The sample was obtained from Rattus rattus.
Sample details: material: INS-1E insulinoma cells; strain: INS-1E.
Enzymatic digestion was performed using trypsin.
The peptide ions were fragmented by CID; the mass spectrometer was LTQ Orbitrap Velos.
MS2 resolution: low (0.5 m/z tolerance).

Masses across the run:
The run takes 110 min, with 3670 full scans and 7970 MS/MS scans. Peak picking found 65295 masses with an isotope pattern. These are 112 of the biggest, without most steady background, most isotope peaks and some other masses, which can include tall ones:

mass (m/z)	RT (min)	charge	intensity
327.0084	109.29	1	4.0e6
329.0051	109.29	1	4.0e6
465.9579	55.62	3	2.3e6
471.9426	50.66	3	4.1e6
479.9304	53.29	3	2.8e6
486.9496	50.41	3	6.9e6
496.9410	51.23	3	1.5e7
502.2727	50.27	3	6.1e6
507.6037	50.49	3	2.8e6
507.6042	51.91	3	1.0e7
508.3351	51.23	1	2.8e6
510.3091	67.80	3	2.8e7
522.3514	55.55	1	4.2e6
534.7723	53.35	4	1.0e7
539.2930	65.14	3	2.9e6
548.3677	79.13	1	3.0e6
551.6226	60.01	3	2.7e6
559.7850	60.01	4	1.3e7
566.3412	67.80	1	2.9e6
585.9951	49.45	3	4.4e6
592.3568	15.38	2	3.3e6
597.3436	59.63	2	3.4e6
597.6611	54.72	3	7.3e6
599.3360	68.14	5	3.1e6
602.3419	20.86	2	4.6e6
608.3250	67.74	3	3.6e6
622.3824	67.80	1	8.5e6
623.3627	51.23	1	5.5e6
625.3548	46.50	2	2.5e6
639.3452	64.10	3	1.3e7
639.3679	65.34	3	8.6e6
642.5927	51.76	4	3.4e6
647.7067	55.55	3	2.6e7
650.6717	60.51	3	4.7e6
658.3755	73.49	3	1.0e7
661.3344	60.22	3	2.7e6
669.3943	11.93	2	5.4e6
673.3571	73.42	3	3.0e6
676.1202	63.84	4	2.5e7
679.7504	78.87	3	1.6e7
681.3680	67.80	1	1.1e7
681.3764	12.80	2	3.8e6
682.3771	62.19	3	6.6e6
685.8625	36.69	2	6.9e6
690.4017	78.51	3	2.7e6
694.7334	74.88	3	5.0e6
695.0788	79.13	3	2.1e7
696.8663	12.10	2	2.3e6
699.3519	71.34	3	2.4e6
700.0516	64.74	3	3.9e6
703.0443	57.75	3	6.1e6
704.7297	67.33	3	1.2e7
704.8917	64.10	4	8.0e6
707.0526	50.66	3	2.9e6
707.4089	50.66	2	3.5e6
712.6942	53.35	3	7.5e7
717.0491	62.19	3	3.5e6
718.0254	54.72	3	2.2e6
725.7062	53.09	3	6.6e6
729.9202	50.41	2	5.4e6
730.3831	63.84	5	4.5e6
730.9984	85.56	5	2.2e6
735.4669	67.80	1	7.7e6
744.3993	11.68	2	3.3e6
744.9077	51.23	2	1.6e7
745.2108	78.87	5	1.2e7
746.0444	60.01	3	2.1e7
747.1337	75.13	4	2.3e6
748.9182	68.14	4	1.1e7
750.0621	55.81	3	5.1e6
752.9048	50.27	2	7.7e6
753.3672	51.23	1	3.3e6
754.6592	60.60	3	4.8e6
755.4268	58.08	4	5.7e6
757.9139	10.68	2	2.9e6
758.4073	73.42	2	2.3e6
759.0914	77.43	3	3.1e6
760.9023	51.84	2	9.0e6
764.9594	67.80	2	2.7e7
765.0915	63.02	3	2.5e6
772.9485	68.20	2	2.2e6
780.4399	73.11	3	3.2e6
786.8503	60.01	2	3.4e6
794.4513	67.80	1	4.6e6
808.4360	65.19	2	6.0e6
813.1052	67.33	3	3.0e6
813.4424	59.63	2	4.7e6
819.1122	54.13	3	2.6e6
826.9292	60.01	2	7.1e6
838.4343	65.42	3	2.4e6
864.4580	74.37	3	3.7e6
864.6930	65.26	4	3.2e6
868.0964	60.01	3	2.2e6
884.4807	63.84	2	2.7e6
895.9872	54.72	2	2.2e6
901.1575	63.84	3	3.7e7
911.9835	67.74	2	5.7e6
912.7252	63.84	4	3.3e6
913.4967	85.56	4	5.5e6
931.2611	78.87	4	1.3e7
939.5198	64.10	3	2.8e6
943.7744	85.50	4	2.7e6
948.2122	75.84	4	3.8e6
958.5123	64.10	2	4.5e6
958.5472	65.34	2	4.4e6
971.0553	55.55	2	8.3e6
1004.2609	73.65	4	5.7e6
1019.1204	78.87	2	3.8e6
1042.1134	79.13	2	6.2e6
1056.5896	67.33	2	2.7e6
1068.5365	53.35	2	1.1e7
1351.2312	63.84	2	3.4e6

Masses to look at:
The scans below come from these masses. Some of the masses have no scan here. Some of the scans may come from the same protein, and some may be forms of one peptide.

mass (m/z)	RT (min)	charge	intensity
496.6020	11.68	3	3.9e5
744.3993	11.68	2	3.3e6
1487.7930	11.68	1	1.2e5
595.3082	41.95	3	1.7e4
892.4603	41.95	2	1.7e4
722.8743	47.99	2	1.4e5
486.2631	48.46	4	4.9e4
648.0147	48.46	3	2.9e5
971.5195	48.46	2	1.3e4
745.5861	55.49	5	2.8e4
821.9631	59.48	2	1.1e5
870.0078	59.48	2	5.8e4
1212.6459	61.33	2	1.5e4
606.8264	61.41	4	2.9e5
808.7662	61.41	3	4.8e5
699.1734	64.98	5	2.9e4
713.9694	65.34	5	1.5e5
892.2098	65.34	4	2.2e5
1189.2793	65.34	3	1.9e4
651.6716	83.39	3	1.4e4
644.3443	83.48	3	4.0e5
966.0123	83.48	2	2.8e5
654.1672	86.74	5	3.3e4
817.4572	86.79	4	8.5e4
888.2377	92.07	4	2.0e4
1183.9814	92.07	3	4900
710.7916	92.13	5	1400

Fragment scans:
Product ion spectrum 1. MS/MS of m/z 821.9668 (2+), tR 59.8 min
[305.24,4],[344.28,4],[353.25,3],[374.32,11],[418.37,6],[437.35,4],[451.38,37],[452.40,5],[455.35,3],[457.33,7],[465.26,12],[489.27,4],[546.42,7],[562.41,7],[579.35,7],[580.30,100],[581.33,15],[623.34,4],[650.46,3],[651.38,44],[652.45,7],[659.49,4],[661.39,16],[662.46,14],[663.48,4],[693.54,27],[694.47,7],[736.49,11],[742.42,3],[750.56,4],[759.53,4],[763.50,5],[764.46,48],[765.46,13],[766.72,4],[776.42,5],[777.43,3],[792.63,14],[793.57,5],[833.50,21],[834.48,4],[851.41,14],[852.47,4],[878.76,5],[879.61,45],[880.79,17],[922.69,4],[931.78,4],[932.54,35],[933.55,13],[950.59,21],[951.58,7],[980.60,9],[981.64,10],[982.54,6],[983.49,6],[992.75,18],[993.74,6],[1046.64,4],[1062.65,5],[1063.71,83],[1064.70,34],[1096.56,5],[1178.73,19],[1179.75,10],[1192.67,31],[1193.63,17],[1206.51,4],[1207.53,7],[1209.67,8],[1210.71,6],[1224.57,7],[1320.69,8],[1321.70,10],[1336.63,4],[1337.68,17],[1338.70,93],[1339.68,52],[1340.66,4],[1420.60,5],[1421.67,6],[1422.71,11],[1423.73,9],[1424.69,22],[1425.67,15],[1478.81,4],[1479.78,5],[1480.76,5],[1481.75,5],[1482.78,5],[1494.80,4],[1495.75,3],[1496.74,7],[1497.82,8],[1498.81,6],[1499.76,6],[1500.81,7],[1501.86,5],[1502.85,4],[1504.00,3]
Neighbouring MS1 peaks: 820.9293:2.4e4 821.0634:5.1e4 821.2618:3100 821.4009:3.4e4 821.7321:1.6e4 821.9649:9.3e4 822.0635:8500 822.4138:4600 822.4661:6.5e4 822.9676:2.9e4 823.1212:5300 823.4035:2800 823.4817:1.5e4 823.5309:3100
Peak annotations: y1 = 451.38, y3 = 693.54, y4 = 792.63, y5 = 879.61, y6 = 992.75, y7 = 1063.71, y8 = 1178.73, b1 = 465.26, b2 = 580.30, b3 = 651.38, b4 = 764.46, b5 = 851.41, b6 = 950.59, b8 = 1192.67, b5-H2O = 833.50, b6-H2O = 932.54, a1 = 437.35, a3 = 623.34, a4 = 736.49, y1 iso1 = 452.40, b2 iso1 = 581.33, b3 iso1 = 652.45, y3 iso1 = 694.47, b4 iso1 = 765.46, y4 iso1 = 793.57, b5-H2O iso1 = 834.48, b5 iso1 = 852.47, y5 iso1 = 880.79, b6-H2O iso1 = 933.55, b6 iso1 = 951.58, y6 iso1 = 993.74, y7 iso1 = 1064.70, y8 iso1 = 1179.75, b8 iso1 = 1193.63
Sequence: [iTRAQ8plex]-C[Carbamidomethyl]DAISVLEK[iTRAQ8plex]
Confidence: confident, 99%
Competing matches: -

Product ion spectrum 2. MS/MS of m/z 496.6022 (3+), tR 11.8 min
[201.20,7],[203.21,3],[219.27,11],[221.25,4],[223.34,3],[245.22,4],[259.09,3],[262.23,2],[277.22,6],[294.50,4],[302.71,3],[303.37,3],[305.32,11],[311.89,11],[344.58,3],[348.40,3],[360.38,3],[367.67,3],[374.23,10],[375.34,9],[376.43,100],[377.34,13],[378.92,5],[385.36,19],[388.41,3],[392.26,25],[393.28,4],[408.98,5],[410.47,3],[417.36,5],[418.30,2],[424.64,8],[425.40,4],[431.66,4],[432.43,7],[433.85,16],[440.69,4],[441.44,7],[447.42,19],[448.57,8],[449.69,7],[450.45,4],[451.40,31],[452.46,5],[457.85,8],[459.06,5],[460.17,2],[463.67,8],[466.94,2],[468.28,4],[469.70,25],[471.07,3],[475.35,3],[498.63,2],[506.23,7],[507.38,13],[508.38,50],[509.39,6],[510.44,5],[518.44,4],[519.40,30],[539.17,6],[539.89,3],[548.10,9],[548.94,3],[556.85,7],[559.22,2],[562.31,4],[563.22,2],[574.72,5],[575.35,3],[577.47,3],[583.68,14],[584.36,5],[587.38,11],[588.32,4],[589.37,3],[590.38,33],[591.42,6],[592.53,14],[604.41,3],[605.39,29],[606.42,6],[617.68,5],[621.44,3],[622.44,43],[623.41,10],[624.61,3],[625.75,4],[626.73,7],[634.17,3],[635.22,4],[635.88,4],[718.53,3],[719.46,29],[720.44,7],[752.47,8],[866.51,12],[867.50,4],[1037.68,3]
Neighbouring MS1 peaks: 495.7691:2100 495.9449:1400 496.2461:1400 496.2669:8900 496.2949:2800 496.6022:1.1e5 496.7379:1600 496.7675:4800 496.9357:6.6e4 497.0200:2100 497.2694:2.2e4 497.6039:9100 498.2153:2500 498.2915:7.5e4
Peak annotations: y1 = 451.40, y2 = 508.38, y3 = 622.44, y3^2 = 311.89, y4^2 = 385.36, y6^2 = 507.38, y7^2 = 556.85, b1 = 376.43, b2 = 475.35, b3 = 590.38, b4 = 719.46, b5 = 866.51, b5^2 = 433.85, b7^2 = 519.40, y3-NH3 = 605.39, a2 = 447.42, b1 iso1 = 377.34, y1 iso1 = 452.46, y2 iso1 = 509.39, b3 iso1 = 591.42, y3-NH3 iso1 = 606.42, y3 iso1 = 623.41, b4 iso1 = 720.44, b5 iso1 = 867.50
Sequence: [iTRAQ8plex]-AVDEM[Oxidation]NGK[iTRAQ8plex]
Confidence: confident, 99%
Competing matches: -

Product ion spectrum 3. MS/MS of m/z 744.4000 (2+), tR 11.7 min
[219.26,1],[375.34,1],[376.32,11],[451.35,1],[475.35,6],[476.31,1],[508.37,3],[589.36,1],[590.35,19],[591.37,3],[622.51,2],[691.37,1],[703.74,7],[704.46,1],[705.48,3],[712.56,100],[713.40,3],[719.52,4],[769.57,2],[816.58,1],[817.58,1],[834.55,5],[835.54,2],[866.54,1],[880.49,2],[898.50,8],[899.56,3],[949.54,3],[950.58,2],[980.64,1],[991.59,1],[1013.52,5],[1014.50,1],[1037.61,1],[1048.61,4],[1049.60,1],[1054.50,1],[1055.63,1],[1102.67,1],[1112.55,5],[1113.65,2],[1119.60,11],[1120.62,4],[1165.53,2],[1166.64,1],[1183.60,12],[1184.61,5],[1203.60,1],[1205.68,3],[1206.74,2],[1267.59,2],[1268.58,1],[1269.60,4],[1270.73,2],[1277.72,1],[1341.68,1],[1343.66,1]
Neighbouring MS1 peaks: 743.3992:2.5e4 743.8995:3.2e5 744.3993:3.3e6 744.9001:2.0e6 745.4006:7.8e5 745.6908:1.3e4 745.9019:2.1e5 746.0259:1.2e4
The same neutral mass as scan 2, in a different charge state and at about the same time. Recurring here: that scan's b1, b2, b3, b4, y1 and y2.
Peak annotations: y1 = 451.35, y2 = 508.37, y5 = 898.50, y6 = 1013.52, y7 = 1112.55, b1 = 376.32, b2 = 475.35, b3 = 590.35, b4 = 719.52, y5-H2O = 880.49, b2 iso1 = 476.31, b3 iso1 = 591.37, y5 iso1 = 899.56, y6 iso1 = 1014.50, y7 iso1 = 1113.65
Sequence: [iTRAQ8plex]-AVDEM[Oxidation]NGK[iTRAQ8plex]
Confidence: confident, 99%
Competing matches: -

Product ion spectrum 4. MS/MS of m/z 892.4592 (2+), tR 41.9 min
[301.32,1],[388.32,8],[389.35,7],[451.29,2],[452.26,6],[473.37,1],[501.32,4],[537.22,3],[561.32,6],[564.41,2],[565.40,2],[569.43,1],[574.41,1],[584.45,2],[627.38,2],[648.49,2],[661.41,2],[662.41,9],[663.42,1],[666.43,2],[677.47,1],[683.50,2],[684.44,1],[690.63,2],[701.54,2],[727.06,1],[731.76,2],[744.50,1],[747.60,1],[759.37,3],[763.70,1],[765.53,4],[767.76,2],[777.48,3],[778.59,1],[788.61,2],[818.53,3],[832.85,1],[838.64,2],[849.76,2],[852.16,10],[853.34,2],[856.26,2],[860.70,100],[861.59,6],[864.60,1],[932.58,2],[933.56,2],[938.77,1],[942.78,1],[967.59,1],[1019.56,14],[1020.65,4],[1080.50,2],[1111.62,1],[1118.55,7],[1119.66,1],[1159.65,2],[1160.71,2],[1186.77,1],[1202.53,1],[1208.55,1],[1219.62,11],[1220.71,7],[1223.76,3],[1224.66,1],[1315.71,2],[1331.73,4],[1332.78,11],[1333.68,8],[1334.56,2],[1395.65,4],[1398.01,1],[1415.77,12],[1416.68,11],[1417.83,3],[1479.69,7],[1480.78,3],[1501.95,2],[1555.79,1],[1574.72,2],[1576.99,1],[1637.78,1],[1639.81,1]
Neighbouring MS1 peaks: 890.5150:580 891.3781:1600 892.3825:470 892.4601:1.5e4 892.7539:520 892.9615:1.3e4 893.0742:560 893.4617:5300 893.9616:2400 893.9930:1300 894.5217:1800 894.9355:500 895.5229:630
Peak annotations: y5 = 561.32, y7 = 818.53, y9 = 1019.56, y10 = 1118.55, y11 = 1219.62, y12 = 1332.78, b1 = 452.26, b2 = 565.40, b3 = 666.43, b4 = 765.53, b5 = 852.16, b8 = 1223.76, b10 = 1395.65, y9-H2O^2 = 501.32, y12-NH3 = 1315.71, b11-NH3 = 1479.69, a2 = 537.22, b5 iso1 = 853.34, y9 iso1 = 1020.65, y10 iso1 = 1119.66, y11 iso1 = 1220.71, b8 iso1 = 1224.66, y12 iso1 = 1333.68, b11-NH3 iso1 = 1480.78
Sequence: [iTRAQ8plex]-M[Oxidation]ITVSNQEGDTIR
Confidence: confident, 99%
Competing matches: -

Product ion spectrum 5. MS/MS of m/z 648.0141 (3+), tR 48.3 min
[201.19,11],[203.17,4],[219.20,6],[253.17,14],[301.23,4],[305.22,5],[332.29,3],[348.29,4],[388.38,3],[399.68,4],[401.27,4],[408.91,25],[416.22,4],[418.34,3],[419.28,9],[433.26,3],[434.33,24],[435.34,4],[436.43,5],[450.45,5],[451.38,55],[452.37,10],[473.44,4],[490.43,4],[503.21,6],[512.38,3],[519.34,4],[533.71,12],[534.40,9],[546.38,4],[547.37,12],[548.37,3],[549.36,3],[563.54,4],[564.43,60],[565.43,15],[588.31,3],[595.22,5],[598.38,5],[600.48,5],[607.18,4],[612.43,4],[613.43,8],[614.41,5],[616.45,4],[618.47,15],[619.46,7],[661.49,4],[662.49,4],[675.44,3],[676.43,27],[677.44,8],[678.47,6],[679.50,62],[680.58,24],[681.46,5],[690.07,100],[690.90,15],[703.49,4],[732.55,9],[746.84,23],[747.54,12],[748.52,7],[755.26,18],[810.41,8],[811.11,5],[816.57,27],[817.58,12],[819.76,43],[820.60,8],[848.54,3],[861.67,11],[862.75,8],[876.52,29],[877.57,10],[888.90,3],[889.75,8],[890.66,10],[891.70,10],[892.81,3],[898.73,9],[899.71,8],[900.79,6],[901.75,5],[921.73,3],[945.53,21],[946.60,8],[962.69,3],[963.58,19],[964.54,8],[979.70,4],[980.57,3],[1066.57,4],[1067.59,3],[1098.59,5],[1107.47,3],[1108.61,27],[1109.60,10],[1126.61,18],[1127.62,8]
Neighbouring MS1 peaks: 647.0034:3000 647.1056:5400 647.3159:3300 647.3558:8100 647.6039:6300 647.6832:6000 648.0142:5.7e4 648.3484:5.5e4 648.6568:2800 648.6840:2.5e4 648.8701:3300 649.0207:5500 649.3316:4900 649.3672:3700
Peak annotations: y1 = 451.38, y2 = 564.43, y3 = 679.50, y4 = 816.57, y4^2 = 408.91, y5 = 979.70, y5^2 = 490.43, y6 = 1066.57, y6^2 = 533.71, y7^2 = 598.38, y10^2 = 755.26, b1 = 434.33, b2 = 547.37, b3 = 676.43, b4 = 747.54, b5 = 876.52, b6 = 963.58, b7 = 1126.61, b9^2 = 690.07, y3-H2O = 661.49, y3-NH3 = 662.49, b6-H2O = 945.53, b7-H2O = 1108.61, b1 iso1 = 435.34, y1 iso1 = 452.37, b2 iso1 = 548.37, y2 iso1 = 565.43, b3 iso1 = 677.44, y3 iso1 = 680.58, b4 iso1 = 748.52, y4 iso1 = 817.58, b5 iso1 = 877.57, b6-H2O iso1 = 946.60, b6 iso1 = 964.54, y6 iso1 = 1067.59, b7-H2O iso1 = 1109.60, b7 iso1 = 1127.62
Sequence: [iTRAQ8plex]-ELEAESYHDIK[iTRAQ8plex]
Confidence: confident, 99%
Competing matches: -

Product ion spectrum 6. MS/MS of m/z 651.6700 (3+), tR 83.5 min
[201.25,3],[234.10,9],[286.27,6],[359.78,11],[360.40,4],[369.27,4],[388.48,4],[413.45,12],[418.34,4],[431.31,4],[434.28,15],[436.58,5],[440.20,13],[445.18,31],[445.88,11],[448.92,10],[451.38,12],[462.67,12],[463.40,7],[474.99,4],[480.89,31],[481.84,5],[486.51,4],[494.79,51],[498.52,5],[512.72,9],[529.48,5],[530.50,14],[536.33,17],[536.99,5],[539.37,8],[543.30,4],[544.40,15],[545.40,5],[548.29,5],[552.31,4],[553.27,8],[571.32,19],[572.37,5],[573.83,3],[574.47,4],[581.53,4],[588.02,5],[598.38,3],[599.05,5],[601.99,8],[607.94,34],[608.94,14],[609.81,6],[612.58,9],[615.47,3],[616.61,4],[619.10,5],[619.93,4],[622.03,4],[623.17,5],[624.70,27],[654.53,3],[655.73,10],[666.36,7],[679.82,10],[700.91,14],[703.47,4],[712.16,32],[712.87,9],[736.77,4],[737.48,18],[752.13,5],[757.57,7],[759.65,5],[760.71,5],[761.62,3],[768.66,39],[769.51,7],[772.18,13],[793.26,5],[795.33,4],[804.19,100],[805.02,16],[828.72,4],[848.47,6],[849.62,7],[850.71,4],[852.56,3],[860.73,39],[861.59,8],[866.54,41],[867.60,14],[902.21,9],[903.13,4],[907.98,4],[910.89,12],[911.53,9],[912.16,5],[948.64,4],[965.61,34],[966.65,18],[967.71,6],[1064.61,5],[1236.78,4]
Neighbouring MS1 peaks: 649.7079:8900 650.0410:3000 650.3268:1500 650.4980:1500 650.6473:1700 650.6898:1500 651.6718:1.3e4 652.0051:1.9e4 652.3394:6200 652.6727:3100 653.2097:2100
Peak annotations: y2 = 234.10, y4 = 418.34, y8 = 866.54, y9 = 965.61, y10 = 1064.61, b1 = 434.28, b2 = 571.32, b3^2 = 359.78, b5^2 = 445.18, b6^2 = 494.79, b7^2 = 544.40, b9^2 = 655.73, b10^2 = 712.16, b11^2 = 768.66, b12^2 = 804.19, b13^2 = 860.73, b14^2 = 910.89, b14-H2O^2 = 902.21, a2 = 543.30, b2 iso1 = 572.37, y8 iso1 = 867.60, y9 iso1 = 966.65
Sequence: [iTRAQ8plex]-EHM[Oxidation]GNVVEALIALTN with a sodium ion in place of a proton (+21.982 Da) (unlocalised)
Confidence: fairly confident, 90%
Competing matches: -

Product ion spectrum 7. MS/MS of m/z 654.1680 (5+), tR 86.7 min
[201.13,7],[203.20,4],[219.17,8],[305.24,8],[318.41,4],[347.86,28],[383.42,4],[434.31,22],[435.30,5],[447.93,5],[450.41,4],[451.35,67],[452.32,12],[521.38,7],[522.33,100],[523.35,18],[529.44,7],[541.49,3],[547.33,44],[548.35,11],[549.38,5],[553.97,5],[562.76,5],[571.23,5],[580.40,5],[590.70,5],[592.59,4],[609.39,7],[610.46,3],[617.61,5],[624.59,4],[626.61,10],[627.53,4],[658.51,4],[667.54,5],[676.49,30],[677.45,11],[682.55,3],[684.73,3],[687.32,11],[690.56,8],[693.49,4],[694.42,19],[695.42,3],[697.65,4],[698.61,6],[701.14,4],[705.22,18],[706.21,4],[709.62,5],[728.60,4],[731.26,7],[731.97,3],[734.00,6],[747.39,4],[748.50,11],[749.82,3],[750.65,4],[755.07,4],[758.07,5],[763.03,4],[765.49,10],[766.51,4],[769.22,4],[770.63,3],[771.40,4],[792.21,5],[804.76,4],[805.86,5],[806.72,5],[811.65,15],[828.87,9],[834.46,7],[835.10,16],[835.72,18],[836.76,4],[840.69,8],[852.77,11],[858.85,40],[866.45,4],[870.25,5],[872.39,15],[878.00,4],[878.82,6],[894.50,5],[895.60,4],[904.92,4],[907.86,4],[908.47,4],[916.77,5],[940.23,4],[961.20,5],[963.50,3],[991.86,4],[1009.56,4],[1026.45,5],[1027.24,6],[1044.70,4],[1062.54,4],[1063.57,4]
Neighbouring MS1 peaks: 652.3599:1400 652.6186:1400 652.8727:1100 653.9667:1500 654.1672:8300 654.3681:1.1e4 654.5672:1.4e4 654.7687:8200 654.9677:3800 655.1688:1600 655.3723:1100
Peak annotations: y1 = 451.35, y2 = 522.33, y4 = 748.50, y5 = 835.72, y16^3 = 835.10, y17^3 = 858.85, b1 = 434.31, b2 = 547.33, b3 = 694.42, b3^2 = 347.86, b4 = 765.49, b5 = 894.50, b6 = 1009.56, b9^2 or b3-H2O = 676.49, y9^2 or y16-H2O^3 = 828.87, b1 iso1 = 435.30, y1 iso1 = 452.32, y2 iso1 = 523.35, b2 iso1 = 548.35, b3 iso1 = 695.42, b4 iso1 = 766.51, y5 iso1 = 836.76, b5 iso1 = 895.60
Sequence: [iTRAQ8plex]-EIM[Oxidation]AEDDQVFLM[Oxidation]K[iTRAQ8plex]LQSLLAK[iTRAQ8plex]
Confidence: confident, 99%
Competing matches: -

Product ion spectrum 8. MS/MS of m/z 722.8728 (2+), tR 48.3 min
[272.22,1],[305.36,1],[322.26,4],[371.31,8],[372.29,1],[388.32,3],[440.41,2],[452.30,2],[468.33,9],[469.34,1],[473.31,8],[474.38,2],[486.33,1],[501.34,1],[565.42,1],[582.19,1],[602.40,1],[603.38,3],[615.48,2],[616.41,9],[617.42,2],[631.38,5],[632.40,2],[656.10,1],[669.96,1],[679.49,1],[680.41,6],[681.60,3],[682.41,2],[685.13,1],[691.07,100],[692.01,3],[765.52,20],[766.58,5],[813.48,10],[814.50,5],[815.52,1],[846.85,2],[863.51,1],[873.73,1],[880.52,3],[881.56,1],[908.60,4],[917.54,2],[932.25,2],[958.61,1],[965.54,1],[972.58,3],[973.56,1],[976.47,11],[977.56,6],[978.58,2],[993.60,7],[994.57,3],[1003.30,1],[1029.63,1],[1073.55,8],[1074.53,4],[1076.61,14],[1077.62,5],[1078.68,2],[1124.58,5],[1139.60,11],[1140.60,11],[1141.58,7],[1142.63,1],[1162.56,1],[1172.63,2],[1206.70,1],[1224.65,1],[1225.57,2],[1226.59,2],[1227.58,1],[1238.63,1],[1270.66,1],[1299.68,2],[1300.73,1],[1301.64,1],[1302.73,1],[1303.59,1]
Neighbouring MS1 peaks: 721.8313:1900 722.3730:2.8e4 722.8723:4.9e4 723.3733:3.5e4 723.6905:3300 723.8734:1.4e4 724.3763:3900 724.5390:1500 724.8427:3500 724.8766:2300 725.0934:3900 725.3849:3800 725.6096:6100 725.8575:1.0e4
Peak annotations: y4 = 473.31, y6 = 765.52, y7 = 880.52, y8 = 993.60, b1 = 452.30, b3 = 680.41, b5 = 972.58, y8-NH3 = 976.47, b7-H2O = 1124.58, y4 iso1 = 474.38, b3 iso1 = 681.60, y6 iso1 = 766.58, y7 iso1 = 881.56, b5 iso1 = 973.56, y8-NH3 iso1 = 977.56, y8 iso1 = 994.57
Sequence: [iTRAQ8plex]-M[Oxidation]LDYEGLQR
Confidence: confident, 99%
Competing matches: -

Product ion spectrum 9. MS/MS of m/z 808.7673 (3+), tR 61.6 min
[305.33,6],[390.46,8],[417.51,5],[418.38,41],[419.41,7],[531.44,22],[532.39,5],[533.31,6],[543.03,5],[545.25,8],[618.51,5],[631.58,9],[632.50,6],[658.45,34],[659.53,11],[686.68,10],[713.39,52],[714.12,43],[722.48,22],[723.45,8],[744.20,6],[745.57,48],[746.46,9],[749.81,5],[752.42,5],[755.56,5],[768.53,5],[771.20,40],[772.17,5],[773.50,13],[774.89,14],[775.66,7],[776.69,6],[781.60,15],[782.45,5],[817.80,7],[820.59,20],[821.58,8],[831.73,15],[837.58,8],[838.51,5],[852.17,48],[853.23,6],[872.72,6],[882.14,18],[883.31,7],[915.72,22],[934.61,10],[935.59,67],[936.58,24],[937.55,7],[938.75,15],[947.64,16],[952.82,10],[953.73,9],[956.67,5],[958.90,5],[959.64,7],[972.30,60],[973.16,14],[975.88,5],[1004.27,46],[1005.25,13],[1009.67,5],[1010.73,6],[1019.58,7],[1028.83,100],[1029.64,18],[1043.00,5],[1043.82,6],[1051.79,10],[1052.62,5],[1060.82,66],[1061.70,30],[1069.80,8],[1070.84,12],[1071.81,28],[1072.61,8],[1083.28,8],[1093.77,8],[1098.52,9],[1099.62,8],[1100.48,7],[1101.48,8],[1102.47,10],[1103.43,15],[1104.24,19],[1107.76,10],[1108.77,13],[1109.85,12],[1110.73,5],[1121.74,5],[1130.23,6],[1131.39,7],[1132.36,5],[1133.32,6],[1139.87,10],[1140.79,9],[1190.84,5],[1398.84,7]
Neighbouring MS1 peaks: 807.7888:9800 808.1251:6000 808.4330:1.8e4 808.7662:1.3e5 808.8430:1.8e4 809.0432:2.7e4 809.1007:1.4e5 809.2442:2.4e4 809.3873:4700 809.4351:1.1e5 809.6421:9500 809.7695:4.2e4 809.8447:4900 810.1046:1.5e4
Peak annotations: y6 = 722.48, y7 = 837.58, y10^2 = 745.57, y14^2 = 947.64, y15^2 = 1004.27, b1 = 418.38, b2 = 531.44, b3 = 618.51, b5 = 820.59, b6 = 935.59, b7 = 1098.52, b10^2 = 852.17, y14-H2O^2 = 938.75, a1 = 390.46, b2 iso1 = 532.39, y6 iso1 = 723.45, b5 iso1 = 821.58, y7 iso1 = 838.51, b6 iso1 = 936.58
Sequence: [iTRAQ8plex]-ILSSDDYGK[iTRAQ8plex]DLTSVM[Oxidation]R
Confidence: confident, 99%
Competing matches: -

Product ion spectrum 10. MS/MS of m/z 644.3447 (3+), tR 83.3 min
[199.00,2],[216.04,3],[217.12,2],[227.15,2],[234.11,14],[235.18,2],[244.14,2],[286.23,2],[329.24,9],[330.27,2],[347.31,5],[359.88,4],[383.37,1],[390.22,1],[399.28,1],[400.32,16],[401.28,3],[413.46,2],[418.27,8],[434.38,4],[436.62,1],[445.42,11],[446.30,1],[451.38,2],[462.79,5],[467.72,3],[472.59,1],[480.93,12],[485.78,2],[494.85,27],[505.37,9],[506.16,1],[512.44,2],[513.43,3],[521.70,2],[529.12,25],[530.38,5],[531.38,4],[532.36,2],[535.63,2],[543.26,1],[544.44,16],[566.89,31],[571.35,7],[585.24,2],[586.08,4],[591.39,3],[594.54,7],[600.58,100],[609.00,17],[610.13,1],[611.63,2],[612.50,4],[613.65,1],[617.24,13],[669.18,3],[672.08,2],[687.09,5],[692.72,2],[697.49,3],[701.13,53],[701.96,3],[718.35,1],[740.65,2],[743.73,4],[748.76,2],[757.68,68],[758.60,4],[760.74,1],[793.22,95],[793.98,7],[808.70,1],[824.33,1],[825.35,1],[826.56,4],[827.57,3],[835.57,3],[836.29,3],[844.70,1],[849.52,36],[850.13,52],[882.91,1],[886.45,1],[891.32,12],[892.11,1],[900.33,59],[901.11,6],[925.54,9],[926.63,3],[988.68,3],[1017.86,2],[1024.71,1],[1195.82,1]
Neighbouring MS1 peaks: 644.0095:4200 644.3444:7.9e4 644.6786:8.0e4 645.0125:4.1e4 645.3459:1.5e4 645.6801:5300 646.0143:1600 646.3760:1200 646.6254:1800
Against scan 6, the neutral mass is about 21.98 Da lighter. The peaks in common include scan 6's b1, b2, b3^2, b5^2, b6^2, b7^2, y2 and y4. Shifted by that mass, divided by the ion's charge: that scan's b10^2 to 701.13, b11^2 to 757.68, b12^2 to 793.22, b13^2 to 849.52, b14^2 to 900.33.
Peak annotations: y2 = 234.11, y3 = 347.31, y4 = 418.27, b1 = 434.38, b2 = 571.35, b2^2 = 286.23, b3^2 = 359.88, b5^2 = 445.42, b6 = 988.68, b6^2 = 494.85, b7^2 = 544.44, b8^2 = 609.00, b10^2 = 701.13, b11^2 = 757.68, b12^2 = 793.22, b13^2 = 849.52, b14^2 = 900.33, y2-H2O = 216.04, y3-H2O = 329.24, y4-H2O = 400.32, y7-H2O = 697.49, y9-H2O = 925.54, y9-H2O iso1 = 926.63
Sequence: [iTRAQ8plex]-EHM[Oxidation]GNVVEALIALTN
Confidence: confident, 99%
Competing matches: -

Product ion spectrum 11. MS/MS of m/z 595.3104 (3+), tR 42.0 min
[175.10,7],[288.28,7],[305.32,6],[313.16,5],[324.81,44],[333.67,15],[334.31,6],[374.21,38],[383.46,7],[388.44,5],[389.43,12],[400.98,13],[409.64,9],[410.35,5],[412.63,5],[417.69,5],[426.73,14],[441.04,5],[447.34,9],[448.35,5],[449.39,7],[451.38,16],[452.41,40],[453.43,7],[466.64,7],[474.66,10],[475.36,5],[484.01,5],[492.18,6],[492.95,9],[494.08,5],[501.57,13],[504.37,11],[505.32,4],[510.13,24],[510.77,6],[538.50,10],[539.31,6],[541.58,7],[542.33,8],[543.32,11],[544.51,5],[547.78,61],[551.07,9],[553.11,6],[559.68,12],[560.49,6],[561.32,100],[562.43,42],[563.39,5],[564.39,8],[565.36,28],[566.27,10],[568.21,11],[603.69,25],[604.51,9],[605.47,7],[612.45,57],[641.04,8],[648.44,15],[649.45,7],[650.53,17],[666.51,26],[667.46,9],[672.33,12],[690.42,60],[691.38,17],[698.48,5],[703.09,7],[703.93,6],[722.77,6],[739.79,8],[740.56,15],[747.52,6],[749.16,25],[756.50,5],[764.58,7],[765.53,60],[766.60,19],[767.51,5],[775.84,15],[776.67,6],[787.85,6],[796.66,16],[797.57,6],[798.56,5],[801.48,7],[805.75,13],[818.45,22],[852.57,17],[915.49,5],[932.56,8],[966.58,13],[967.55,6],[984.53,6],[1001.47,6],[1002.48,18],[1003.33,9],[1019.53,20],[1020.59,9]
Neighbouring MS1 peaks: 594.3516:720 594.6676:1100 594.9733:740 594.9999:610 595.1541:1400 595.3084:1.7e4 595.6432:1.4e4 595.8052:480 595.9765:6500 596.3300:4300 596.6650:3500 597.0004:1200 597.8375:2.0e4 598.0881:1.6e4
Same neutral mass as scan 4, at another charge and at about the same time. Recurring here: scan 4's b1, b2, b3, b4, b5, y5, y7 and y9.
Peak annotations: y1 = 175.10, y2 = 288.28, y3 = 389.43, y4 = 504.37, y5 = 561.32, y6 = 690.42, y7 = 818.45, y7^2 = 409.64, y8 = 932.56, y9 = 1019.53, b1 = 452.41, b2 = 565.36, b3 = 666.51, b4 = 765.53, b5 = 852.57, b6 = 966.58, b7^2 = 547.78, b8^2 = 612.45, b10^2 = 698.48, b11^2 = 749.16, b12^2 = 805.75, y5-H2O = 543.32, y9-NH3 = 1002.48, b3-H2O = 648.44, b4-H2O = 747.52, b12-H2O^2 = 796.66, b1 iso1 = 453.43, y4 iso1 = 505.32, y5-H2O iso1 = 544.51, y5 iso1 = 562.43, b2 iso1 = 566.27, b3-H2O iso1 = 649.45, b3 iso1 = 667.46, y6 iso1 = 691.38, b4 iso1 = 766.60, b6 iso1 = 967.55, y9-NH3 iso1 = 1003.33, y9 iso1 = 1020.59
Sequence: [iTRAQ8plex]-M[Oxidation]ITVSNQEGDTIR
Confidence: confident, 99%
Competing matches: -

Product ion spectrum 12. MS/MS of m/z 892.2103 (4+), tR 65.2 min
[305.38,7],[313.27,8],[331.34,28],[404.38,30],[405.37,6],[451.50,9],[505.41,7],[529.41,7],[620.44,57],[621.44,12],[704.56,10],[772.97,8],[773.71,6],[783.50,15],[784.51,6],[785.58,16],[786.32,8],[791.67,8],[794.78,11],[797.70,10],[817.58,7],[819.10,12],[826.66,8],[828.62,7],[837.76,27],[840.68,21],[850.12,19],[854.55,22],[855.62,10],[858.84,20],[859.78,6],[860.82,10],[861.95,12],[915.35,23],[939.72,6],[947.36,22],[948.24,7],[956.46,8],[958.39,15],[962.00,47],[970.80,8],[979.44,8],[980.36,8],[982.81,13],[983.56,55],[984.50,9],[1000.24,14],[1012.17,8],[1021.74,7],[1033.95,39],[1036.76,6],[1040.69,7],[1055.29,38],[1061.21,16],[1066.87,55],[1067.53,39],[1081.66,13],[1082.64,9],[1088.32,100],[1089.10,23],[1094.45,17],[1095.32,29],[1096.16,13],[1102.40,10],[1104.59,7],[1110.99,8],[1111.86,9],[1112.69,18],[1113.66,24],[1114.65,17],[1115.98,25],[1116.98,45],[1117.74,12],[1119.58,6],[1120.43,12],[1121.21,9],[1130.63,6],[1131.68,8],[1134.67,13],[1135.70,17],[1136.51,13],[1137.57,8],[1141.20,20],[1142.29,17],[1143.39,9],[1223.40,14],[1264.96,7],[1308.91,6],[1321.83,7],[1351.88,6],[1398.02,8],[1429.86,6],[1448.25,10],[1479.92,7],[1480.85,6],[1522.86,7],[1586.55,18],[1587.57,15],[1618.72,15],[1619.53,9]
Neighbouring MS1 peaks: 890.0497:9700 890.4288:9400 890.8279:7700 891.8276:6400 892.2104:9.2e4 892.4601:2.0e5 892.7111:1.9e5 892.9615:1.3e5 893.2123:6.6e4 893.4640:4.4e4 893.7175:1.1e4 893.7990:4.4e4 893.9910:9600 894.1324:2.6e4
Peak annotations: y2 = 331.34, y17^2 = 947.36, y19^3 = 819.10, y20^3 = 861.95, y25^3 = 1055.29, b1 = 404.38, b2 = 505.41, b3 = 620.44, b4 = 783.50, b5 = 854.55, b6 = 983.56, b7 = 1112.69, b8^2 = 772.97, b9^2 = 837.76, b11^2 = 958.39, b14^2 = 1102.40, b16^2 = 1223.40, b24^2 = 1618.72, y2-H2O = 313.27, y10-NH3 = 1104.59, y15-H2O^2 = 817.58, b1 iso1 = 405.37, b3 iso1 = 621.44, b5 iso1 = 855.62, b6 iso1 = 984.50
Sequence: [iTRAQ8plex]-VTDYAEEK[iTRAQ8plex]EIQSSNLETAM[Oxidation]SVIGDRR
Confidence: confident, 99%
Competing matches: -

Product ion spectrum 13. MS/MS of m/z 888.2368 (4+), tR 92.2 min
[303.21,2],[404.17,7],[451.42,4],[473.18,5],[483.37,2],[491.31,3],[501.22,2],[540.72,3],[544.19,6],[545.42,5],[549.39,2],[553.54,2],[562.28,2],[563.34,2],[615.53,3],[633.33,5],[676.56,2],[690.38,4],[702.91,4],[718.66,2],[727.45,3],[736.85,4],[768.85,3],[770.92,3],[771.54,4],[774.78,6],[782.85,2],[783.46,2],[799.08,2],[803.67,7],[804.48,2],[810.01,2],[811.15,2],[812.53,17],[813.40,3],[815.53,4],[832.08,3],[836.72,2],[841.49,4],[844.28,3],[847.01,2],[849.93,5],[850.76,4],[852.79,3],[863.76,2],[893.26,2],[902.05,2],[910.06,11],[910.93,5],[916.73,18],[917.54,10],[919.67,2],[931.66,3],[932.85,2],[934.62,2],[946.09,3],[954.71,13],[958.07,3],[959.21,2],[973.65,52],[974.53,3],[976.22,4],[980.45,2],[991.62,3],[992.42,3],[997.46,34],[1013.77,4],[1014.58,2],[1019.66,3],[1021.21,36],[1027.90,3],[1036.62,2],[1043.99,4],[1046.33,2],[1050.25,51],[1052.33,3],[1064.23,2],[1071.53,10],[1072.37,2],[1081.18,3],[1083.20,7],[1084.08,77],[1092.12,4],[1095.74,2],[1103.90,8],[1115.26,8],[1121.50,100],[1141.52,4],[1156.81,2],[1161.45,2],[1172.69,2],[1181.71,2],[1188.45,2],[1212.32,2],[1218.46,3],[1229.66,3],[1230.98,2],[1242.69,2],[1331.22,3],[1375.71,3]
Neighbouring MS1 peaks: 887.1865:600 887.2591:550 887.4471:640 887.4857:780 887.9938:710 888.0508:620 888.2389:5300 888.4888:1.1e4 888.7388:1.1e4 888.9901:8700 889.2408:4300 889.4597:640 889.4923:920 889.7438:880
Peak annotations: y1 = 451.42, y5 = 919.67, y10^2 = 910.06, y13^2 = 1103.90, y15^3 = 812.53, y19^3 = 954.71, y20^3 = 973.65, b2 = 303.21, b3 = 404.17, b4 = 491.31, b5 = 562.28, b6 = 633.33, b7 = 690.38, b12 = 1229.66, y25-H2O^3 = 1115.26, b9 or y18^3 = 916.73
Sequence: [Acetyl]-M[Oxidation]ITSAAGIISLLDEEEPQLK[iTRAQ8plex]EFALHK[iTRAQ8plex]
Confidence: confident, 99%
Competing matches: -

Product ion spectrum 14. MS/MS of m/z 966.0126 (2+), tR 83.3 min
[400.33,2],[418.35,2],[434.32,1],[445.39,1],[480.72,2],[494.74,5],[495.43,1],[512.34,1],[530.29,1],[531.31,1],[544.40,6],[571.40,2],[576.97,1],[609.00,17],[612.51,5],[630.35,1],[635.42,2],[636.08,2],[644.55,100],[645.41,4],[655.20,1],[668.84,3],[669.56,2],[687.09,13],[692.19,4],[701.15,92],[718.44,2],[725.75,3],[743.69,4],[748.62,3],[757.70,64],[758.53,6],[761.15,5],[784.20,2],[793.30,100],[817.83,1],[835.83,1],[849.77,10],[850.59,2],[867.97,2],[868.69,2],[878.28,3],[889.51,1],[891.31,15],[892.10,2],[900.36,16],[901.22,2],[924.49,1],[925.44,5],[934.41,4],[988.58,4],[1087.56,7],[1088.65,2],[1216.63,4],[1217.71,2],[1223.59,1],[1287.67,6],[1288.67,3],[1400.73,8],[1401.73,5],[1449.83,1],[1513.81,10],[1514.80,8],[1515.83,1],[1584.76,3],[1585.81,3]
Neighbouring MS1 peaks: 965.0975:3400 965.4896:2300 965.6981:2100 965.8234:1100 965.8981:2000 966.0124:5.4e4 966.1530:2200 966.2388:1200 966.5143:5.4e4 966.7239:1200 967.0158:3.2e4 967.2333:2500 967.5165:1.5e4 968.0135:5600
The same neutral mass as scan 10, in a different charge state and at about the same time. The peaks in common include scan 10's b2, b6, b8^2, b10^2, b11^2, b12^2, b13^2 and b14^2.
Peak annotations: b1 = 434.32, b2 = 571.40, b6 = 988.58, b7 = 1087.56, b8 = 1216.63, b8^2 = 609.00, b9 = 1287.67, b10 = 1400.73, b10^2 = 701.15, b11 = 1513.81, b11^2 = 757.70, b12 = 1584.76, b12^2 = 793.30, b13^2 = 849.77, b14^2 = 900.36, y4-H2O = 400.33, y6 or b9^2 = 644.55, b7 iso1 = 1088.65, b8 iso1 = 1217.71, b9 iso1 = 1288.67, b10 iso1 = 1401.73, b11 iso1 = 1514.80, b12 iso1 = 1585.81
Sequence: [iTRAQ8plex]-EHM[Oxidation]GNVVEALIALTN
Confidence: confident, 99%
Competing matches: -

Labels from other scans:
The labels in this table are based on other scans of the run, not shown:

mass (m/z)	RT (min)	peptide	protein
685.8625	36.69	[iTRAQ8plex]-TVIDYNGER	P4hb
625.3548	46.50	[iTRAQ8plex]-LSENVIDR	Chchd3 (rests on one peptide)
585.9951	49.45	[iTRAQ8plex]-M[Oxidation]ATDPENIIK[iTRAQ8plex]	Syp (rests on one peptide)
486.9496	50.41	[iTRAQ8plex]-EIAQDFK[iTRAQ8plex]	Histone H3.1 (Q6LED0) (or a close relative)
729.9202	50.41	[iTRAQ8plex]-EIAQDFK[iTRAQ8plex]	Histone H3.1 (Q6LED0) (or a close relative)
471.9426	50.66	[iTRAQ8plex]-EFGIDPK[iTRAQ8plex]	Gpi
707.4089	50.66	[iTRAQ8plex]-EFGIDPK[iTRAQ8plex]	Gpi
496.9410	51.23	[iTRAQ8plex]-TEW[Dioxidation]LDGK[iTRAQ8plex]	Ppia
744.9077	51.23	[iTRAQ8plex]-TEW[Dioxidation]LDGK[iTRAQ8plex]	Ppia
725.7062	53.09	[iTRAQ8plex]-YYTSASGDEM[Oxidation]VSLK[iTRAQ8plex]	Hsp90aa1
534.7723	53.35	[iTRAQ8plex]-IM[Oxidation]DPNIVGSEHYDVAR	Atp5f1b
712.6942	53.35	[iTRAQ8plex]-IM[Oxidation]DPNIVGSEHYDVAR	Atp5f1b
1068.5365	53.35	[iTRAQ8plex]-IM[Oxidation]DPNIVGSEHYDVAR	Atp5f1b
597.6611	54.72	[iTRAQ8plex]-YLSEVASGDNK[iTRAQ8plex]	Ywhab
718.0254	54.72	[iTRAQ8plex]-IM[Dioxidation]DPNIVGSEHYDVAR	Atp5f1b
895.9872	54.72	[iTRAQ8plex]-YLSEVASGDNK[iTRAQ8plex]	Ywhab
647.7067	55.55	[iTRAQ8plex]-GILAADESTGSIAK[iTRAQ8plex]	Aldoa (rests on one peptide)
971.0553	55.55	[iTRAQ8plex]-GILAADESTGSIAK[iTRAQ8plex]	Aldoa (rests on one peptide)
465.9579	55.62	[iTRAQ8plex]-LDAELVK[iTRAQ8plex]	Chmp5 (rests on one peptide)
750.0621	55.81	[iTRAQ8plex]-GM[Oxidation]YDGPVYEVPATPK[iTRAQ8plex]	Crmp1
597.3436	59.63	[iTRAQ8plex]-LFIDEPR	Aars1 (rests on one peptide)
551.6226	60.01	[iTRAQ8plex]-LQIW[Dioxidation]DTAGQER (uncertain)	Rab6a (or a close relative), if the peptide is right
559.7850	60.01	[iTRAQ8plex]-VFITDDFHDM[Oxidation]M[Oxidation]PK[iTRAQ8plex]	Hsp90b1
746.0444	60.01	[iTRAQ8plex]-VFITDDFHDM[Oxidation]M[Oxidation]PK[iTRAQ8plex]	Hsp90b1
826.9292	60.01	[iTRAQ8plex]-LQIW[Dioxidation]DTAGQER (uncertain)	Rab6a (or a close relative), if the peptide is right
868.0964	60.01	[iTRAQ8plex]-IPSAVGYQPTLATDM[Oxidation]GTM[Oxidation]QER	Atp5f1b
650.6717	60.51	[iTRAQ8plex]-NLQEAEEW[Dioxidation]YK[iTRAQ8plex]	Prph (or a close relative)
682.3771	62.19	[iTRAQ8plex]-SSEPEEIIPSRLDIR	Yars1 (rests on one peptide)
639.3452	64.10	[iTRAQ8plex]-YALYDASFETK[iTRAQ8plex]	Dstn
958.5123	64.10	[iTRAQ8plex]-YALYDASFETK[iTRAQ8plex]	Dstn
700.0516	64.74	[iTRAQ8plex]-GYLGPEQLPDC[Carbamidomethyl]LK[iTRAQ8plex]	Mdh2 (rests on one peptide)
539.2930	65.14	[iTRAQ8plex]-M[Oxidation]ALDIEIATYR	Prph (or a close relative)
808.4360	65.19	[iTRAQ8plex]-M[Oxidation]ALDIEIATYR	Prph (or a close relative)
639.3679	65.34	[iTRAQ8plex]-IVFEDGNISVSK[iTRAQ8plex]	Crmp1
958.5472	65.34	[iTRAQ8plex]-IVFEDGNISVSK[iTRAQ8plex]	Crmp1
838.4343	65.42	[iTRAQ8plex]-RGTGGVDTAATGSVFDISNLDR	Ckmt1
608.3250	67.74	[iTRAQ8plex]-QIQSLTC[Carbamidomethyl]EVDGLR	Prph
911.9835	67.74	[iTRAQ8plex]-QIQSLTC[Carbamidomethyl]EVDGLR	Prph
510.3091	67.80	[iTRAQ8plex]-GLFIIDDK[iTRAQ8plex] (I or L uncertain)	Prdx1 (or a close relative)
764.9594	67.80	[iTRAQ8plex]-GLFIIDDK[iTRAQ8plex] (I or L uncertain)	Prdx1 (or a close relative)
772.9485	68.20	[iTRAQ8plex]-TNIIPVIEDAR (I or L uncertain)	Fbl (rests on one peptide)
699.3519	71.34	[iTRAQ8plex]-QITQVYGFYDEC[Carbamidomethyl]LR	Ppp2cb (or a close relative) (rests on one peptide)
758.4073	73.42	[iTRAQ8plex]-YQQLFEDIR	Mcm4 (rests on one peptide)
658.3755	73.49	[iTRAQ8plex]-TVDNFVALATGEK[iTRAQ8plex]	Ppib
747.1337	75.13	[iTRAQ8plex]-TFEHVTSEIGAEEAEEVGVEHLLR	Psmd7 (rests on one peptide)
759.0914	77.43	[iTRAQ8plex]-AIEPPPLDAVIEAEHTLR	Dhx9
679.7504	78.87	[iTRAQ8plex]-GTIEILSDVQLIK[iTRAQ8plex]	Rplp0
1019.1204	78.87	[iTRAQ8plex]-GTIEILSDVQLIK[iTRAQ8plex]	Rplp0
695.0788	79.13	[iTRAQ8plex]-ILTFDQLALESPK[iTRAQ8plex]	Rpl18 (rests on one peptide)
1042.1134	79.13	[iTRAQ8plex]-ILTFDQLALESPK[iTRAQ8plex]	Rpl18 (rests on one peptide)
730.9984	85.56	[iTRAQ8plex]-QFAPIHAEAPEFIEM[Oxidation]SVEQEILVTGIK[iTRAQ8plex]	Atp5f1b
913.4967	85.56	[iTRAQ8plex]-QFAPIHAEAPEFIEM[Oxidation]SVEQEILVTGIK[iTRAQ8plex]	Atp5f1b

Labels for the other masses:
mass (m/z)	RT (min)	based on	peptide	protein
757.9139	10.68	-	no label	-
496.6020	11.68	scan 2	[iTRAQ8plex]-AVDEM[Oxidation]NGK[iTRAQ8plex]	Pabpc1
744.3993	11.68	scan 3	[iTRAQ8plex]-AVDEM[Oxidation]NGK[iTRAQ8plex]	Pabpc1
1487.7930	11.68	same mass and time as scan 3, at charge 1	[iTRAQ8plex]-AVDEM[Oxidation]NGK[iTRAQ8plex]	Pabpc1
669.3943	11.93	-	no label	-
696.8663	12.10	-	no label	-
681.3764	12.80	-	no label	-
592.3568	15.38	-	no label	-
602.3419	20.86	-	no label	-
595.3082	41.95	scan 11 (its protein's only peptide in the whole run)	[iTRAQ8plex]-M[Oxidation]ITVSNQEGDTIR	Wdr19 (rests on one peptide)
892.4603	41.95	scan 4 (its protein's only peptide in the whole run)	[iTRAQ8plex]-M[Oxidation]ITVSNQEGDTIR	Wdr19 (rests on one peptide)
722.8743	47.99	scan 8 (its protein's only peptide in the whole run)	[iTRAQ8plex]-M[Oxidation]LDYEGLQR	Galc (rests on one peptide)
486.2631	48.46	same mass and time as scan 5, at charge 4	[iTRAQ8plex]-ELEAESYHDIK[iTRAQ8plex]	Sptbn1
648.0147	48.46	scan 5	[iTRAQ8plex]-ELEAESYHDIK[iTRAQ8plex]	Sptbn1
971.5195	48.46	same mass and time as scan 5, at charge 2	[iTRAQ8plex]-ELEAESYHDIK[iTRAQ8plex]	Sptbn1
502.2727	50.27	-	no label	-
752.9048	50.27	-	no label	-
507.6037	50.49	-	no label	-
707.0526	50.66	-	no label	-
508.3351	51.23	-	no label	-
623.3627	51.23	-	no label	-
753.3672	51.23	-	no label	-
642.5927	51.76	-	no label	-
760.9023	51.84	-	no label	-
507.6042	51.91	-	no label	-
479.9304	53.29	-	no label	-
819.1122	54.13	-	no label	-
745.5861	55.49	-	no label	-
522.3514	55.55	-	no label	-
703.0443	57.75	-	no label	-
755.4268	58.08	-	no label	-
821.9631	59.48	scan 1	[iTRAQ8plex]-C[Carbamidomethyl]DAISVLEK[iTRAQ8plex]	Dync1li1
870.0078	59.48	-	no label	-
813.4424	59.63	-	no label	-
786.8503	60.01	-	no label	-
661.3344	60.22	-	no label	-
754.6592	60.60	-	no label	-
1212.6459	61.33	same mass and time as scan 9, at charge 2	[iTRAQ8plex]-ILSSDDYGK[iTRAQ8plex]DLTSVM[Oxidation]R	Sptbn1
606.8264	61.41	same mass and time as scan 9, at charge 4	[iTRAQ8plex]-ILSSDDYGK[iTRAQ8plex]DLTSVM[Oxidation]R	Sptbn1
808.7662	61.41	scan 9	[iTRAQ8plex]-ILSSDDYGK[iTRAQ8plex]DLTSVM[Oxidation]R	Sptbn1
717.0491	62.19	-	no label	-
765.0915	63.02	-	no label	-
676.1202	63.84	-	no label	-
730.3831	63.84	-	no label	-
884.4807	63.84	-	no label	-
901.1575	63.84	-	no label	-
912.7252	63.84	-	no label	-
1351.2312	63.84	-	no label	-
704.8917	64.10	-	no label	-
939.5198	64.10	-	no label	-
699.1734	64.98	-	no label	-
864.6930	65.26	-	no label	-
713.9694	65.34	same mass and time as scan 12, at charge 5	[iTRAQ8plex]-VTDYAEEK[iTRAQ8plex]EIQSSNLETAM[Oxidation]SVIGDRR	Hypk
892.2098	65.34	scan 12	[iTRAQ8plex]-VTDYAEEK[iTRAQ8plex]EIQSSNLETAM[Oxidation]SVIGDRR	Hypk
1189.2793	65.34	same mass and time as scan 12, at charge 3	[iTRAQ8plex]-VTDYAEEK[iTRAQ8plex]EIQSSNLETAM[Oxidation]SVIGDRR	Hypk
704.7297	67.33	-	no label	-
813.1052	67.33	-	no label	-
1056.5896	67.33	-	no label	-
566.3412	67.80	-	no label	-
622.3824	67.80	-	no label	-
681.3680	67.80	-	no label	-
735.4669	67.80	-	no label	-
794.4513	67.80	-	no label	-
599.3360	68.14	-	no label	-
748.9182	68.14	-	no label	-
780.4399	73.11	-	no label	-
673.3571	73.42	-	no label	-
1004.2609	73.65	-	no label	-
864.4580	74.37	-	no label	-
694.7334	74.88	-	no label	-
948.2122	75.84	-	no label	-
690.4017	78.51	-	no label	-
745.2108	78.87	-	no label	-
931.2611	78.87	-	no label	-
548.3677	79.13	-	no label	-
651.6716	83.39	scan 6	[iTRAQ8plex]-EHM[Oxidation]GNVVEALIALTN + a sodium ion in place of a proton (+21.982 Da) (site open)	Hypk
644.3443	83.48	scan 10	[iTRAQ8plex]-EHM[Oxidation]GNVVEALIALTN	Hypk
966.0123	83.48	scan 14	[iTRAQ8plex]-EHM[Oxidation]GNVVEALIALTN	Hypk
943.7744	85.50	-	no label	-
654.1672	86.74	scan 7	[iTRAQ8plex]-EIM[Oxidation]AEDDQVFLM[Oxidation]K[iTRAQ8plex]LQSLLAK[iTRAQ8plex]	Dync1li1
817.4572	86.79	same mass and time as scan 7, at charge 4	[iTRAQ8plex]-EIM[Oxidation]AEDDQVFLM[Oxidation]K[iTRAQ8plex]LQSLLAK[iTRAQ8plex]	Dync1li1
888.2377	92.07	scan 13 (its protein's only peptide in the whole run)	[Acetyl]-M[Oxidation]ITSAAGIISLLDEEEPQLK[iTRAQ8plex]EFALHK[iTRAQ8plex]	Psmd1 (rests on one peptide)
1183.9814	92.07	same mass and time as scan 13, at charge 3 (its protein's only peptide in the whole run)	[Acetyl]-M[Oxidation]ITSAAGIISLLDEEEPQLK[iTRAQ8plex]EFALHK[iTRAQ8plex]	Psmd1 (rests on one peptide)
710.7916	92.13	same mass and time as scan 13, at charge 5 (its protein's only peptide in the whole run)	[Acetyl]-M[Oxidation]ITSAAGIISLLDEEEPQLK[iTRAQ8plex]EFALHK[iTRAQ8plex]	Psmd1 (rests on one peptide)
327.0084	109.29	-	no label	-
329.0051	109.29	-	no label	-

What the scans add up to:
- Scans 1 and 7: 2 peptides of Cytoplasmic dynein 1 light intermediate chain 1 (Dync1li1, Q9QXU8, Rattus norvegicus). These scans cover residues 247-255 and 366-385 of its 523 residues.
- Scans 5 and 9: 2 peptides of Spectrin beta chain (Sptbn1, A6JQC5, Rattus norvegicus). These scans cover residues 487-497 and 660-675 of its 2363 residues.
- Scans 6, 10, 12 and 14: 2 peptides of Huntingtin interacting protein K (Hypk, A0ABK0LRE4, Rattus norvegicus). These scans cover residues 46-71 and 115-129 of its 129 residues.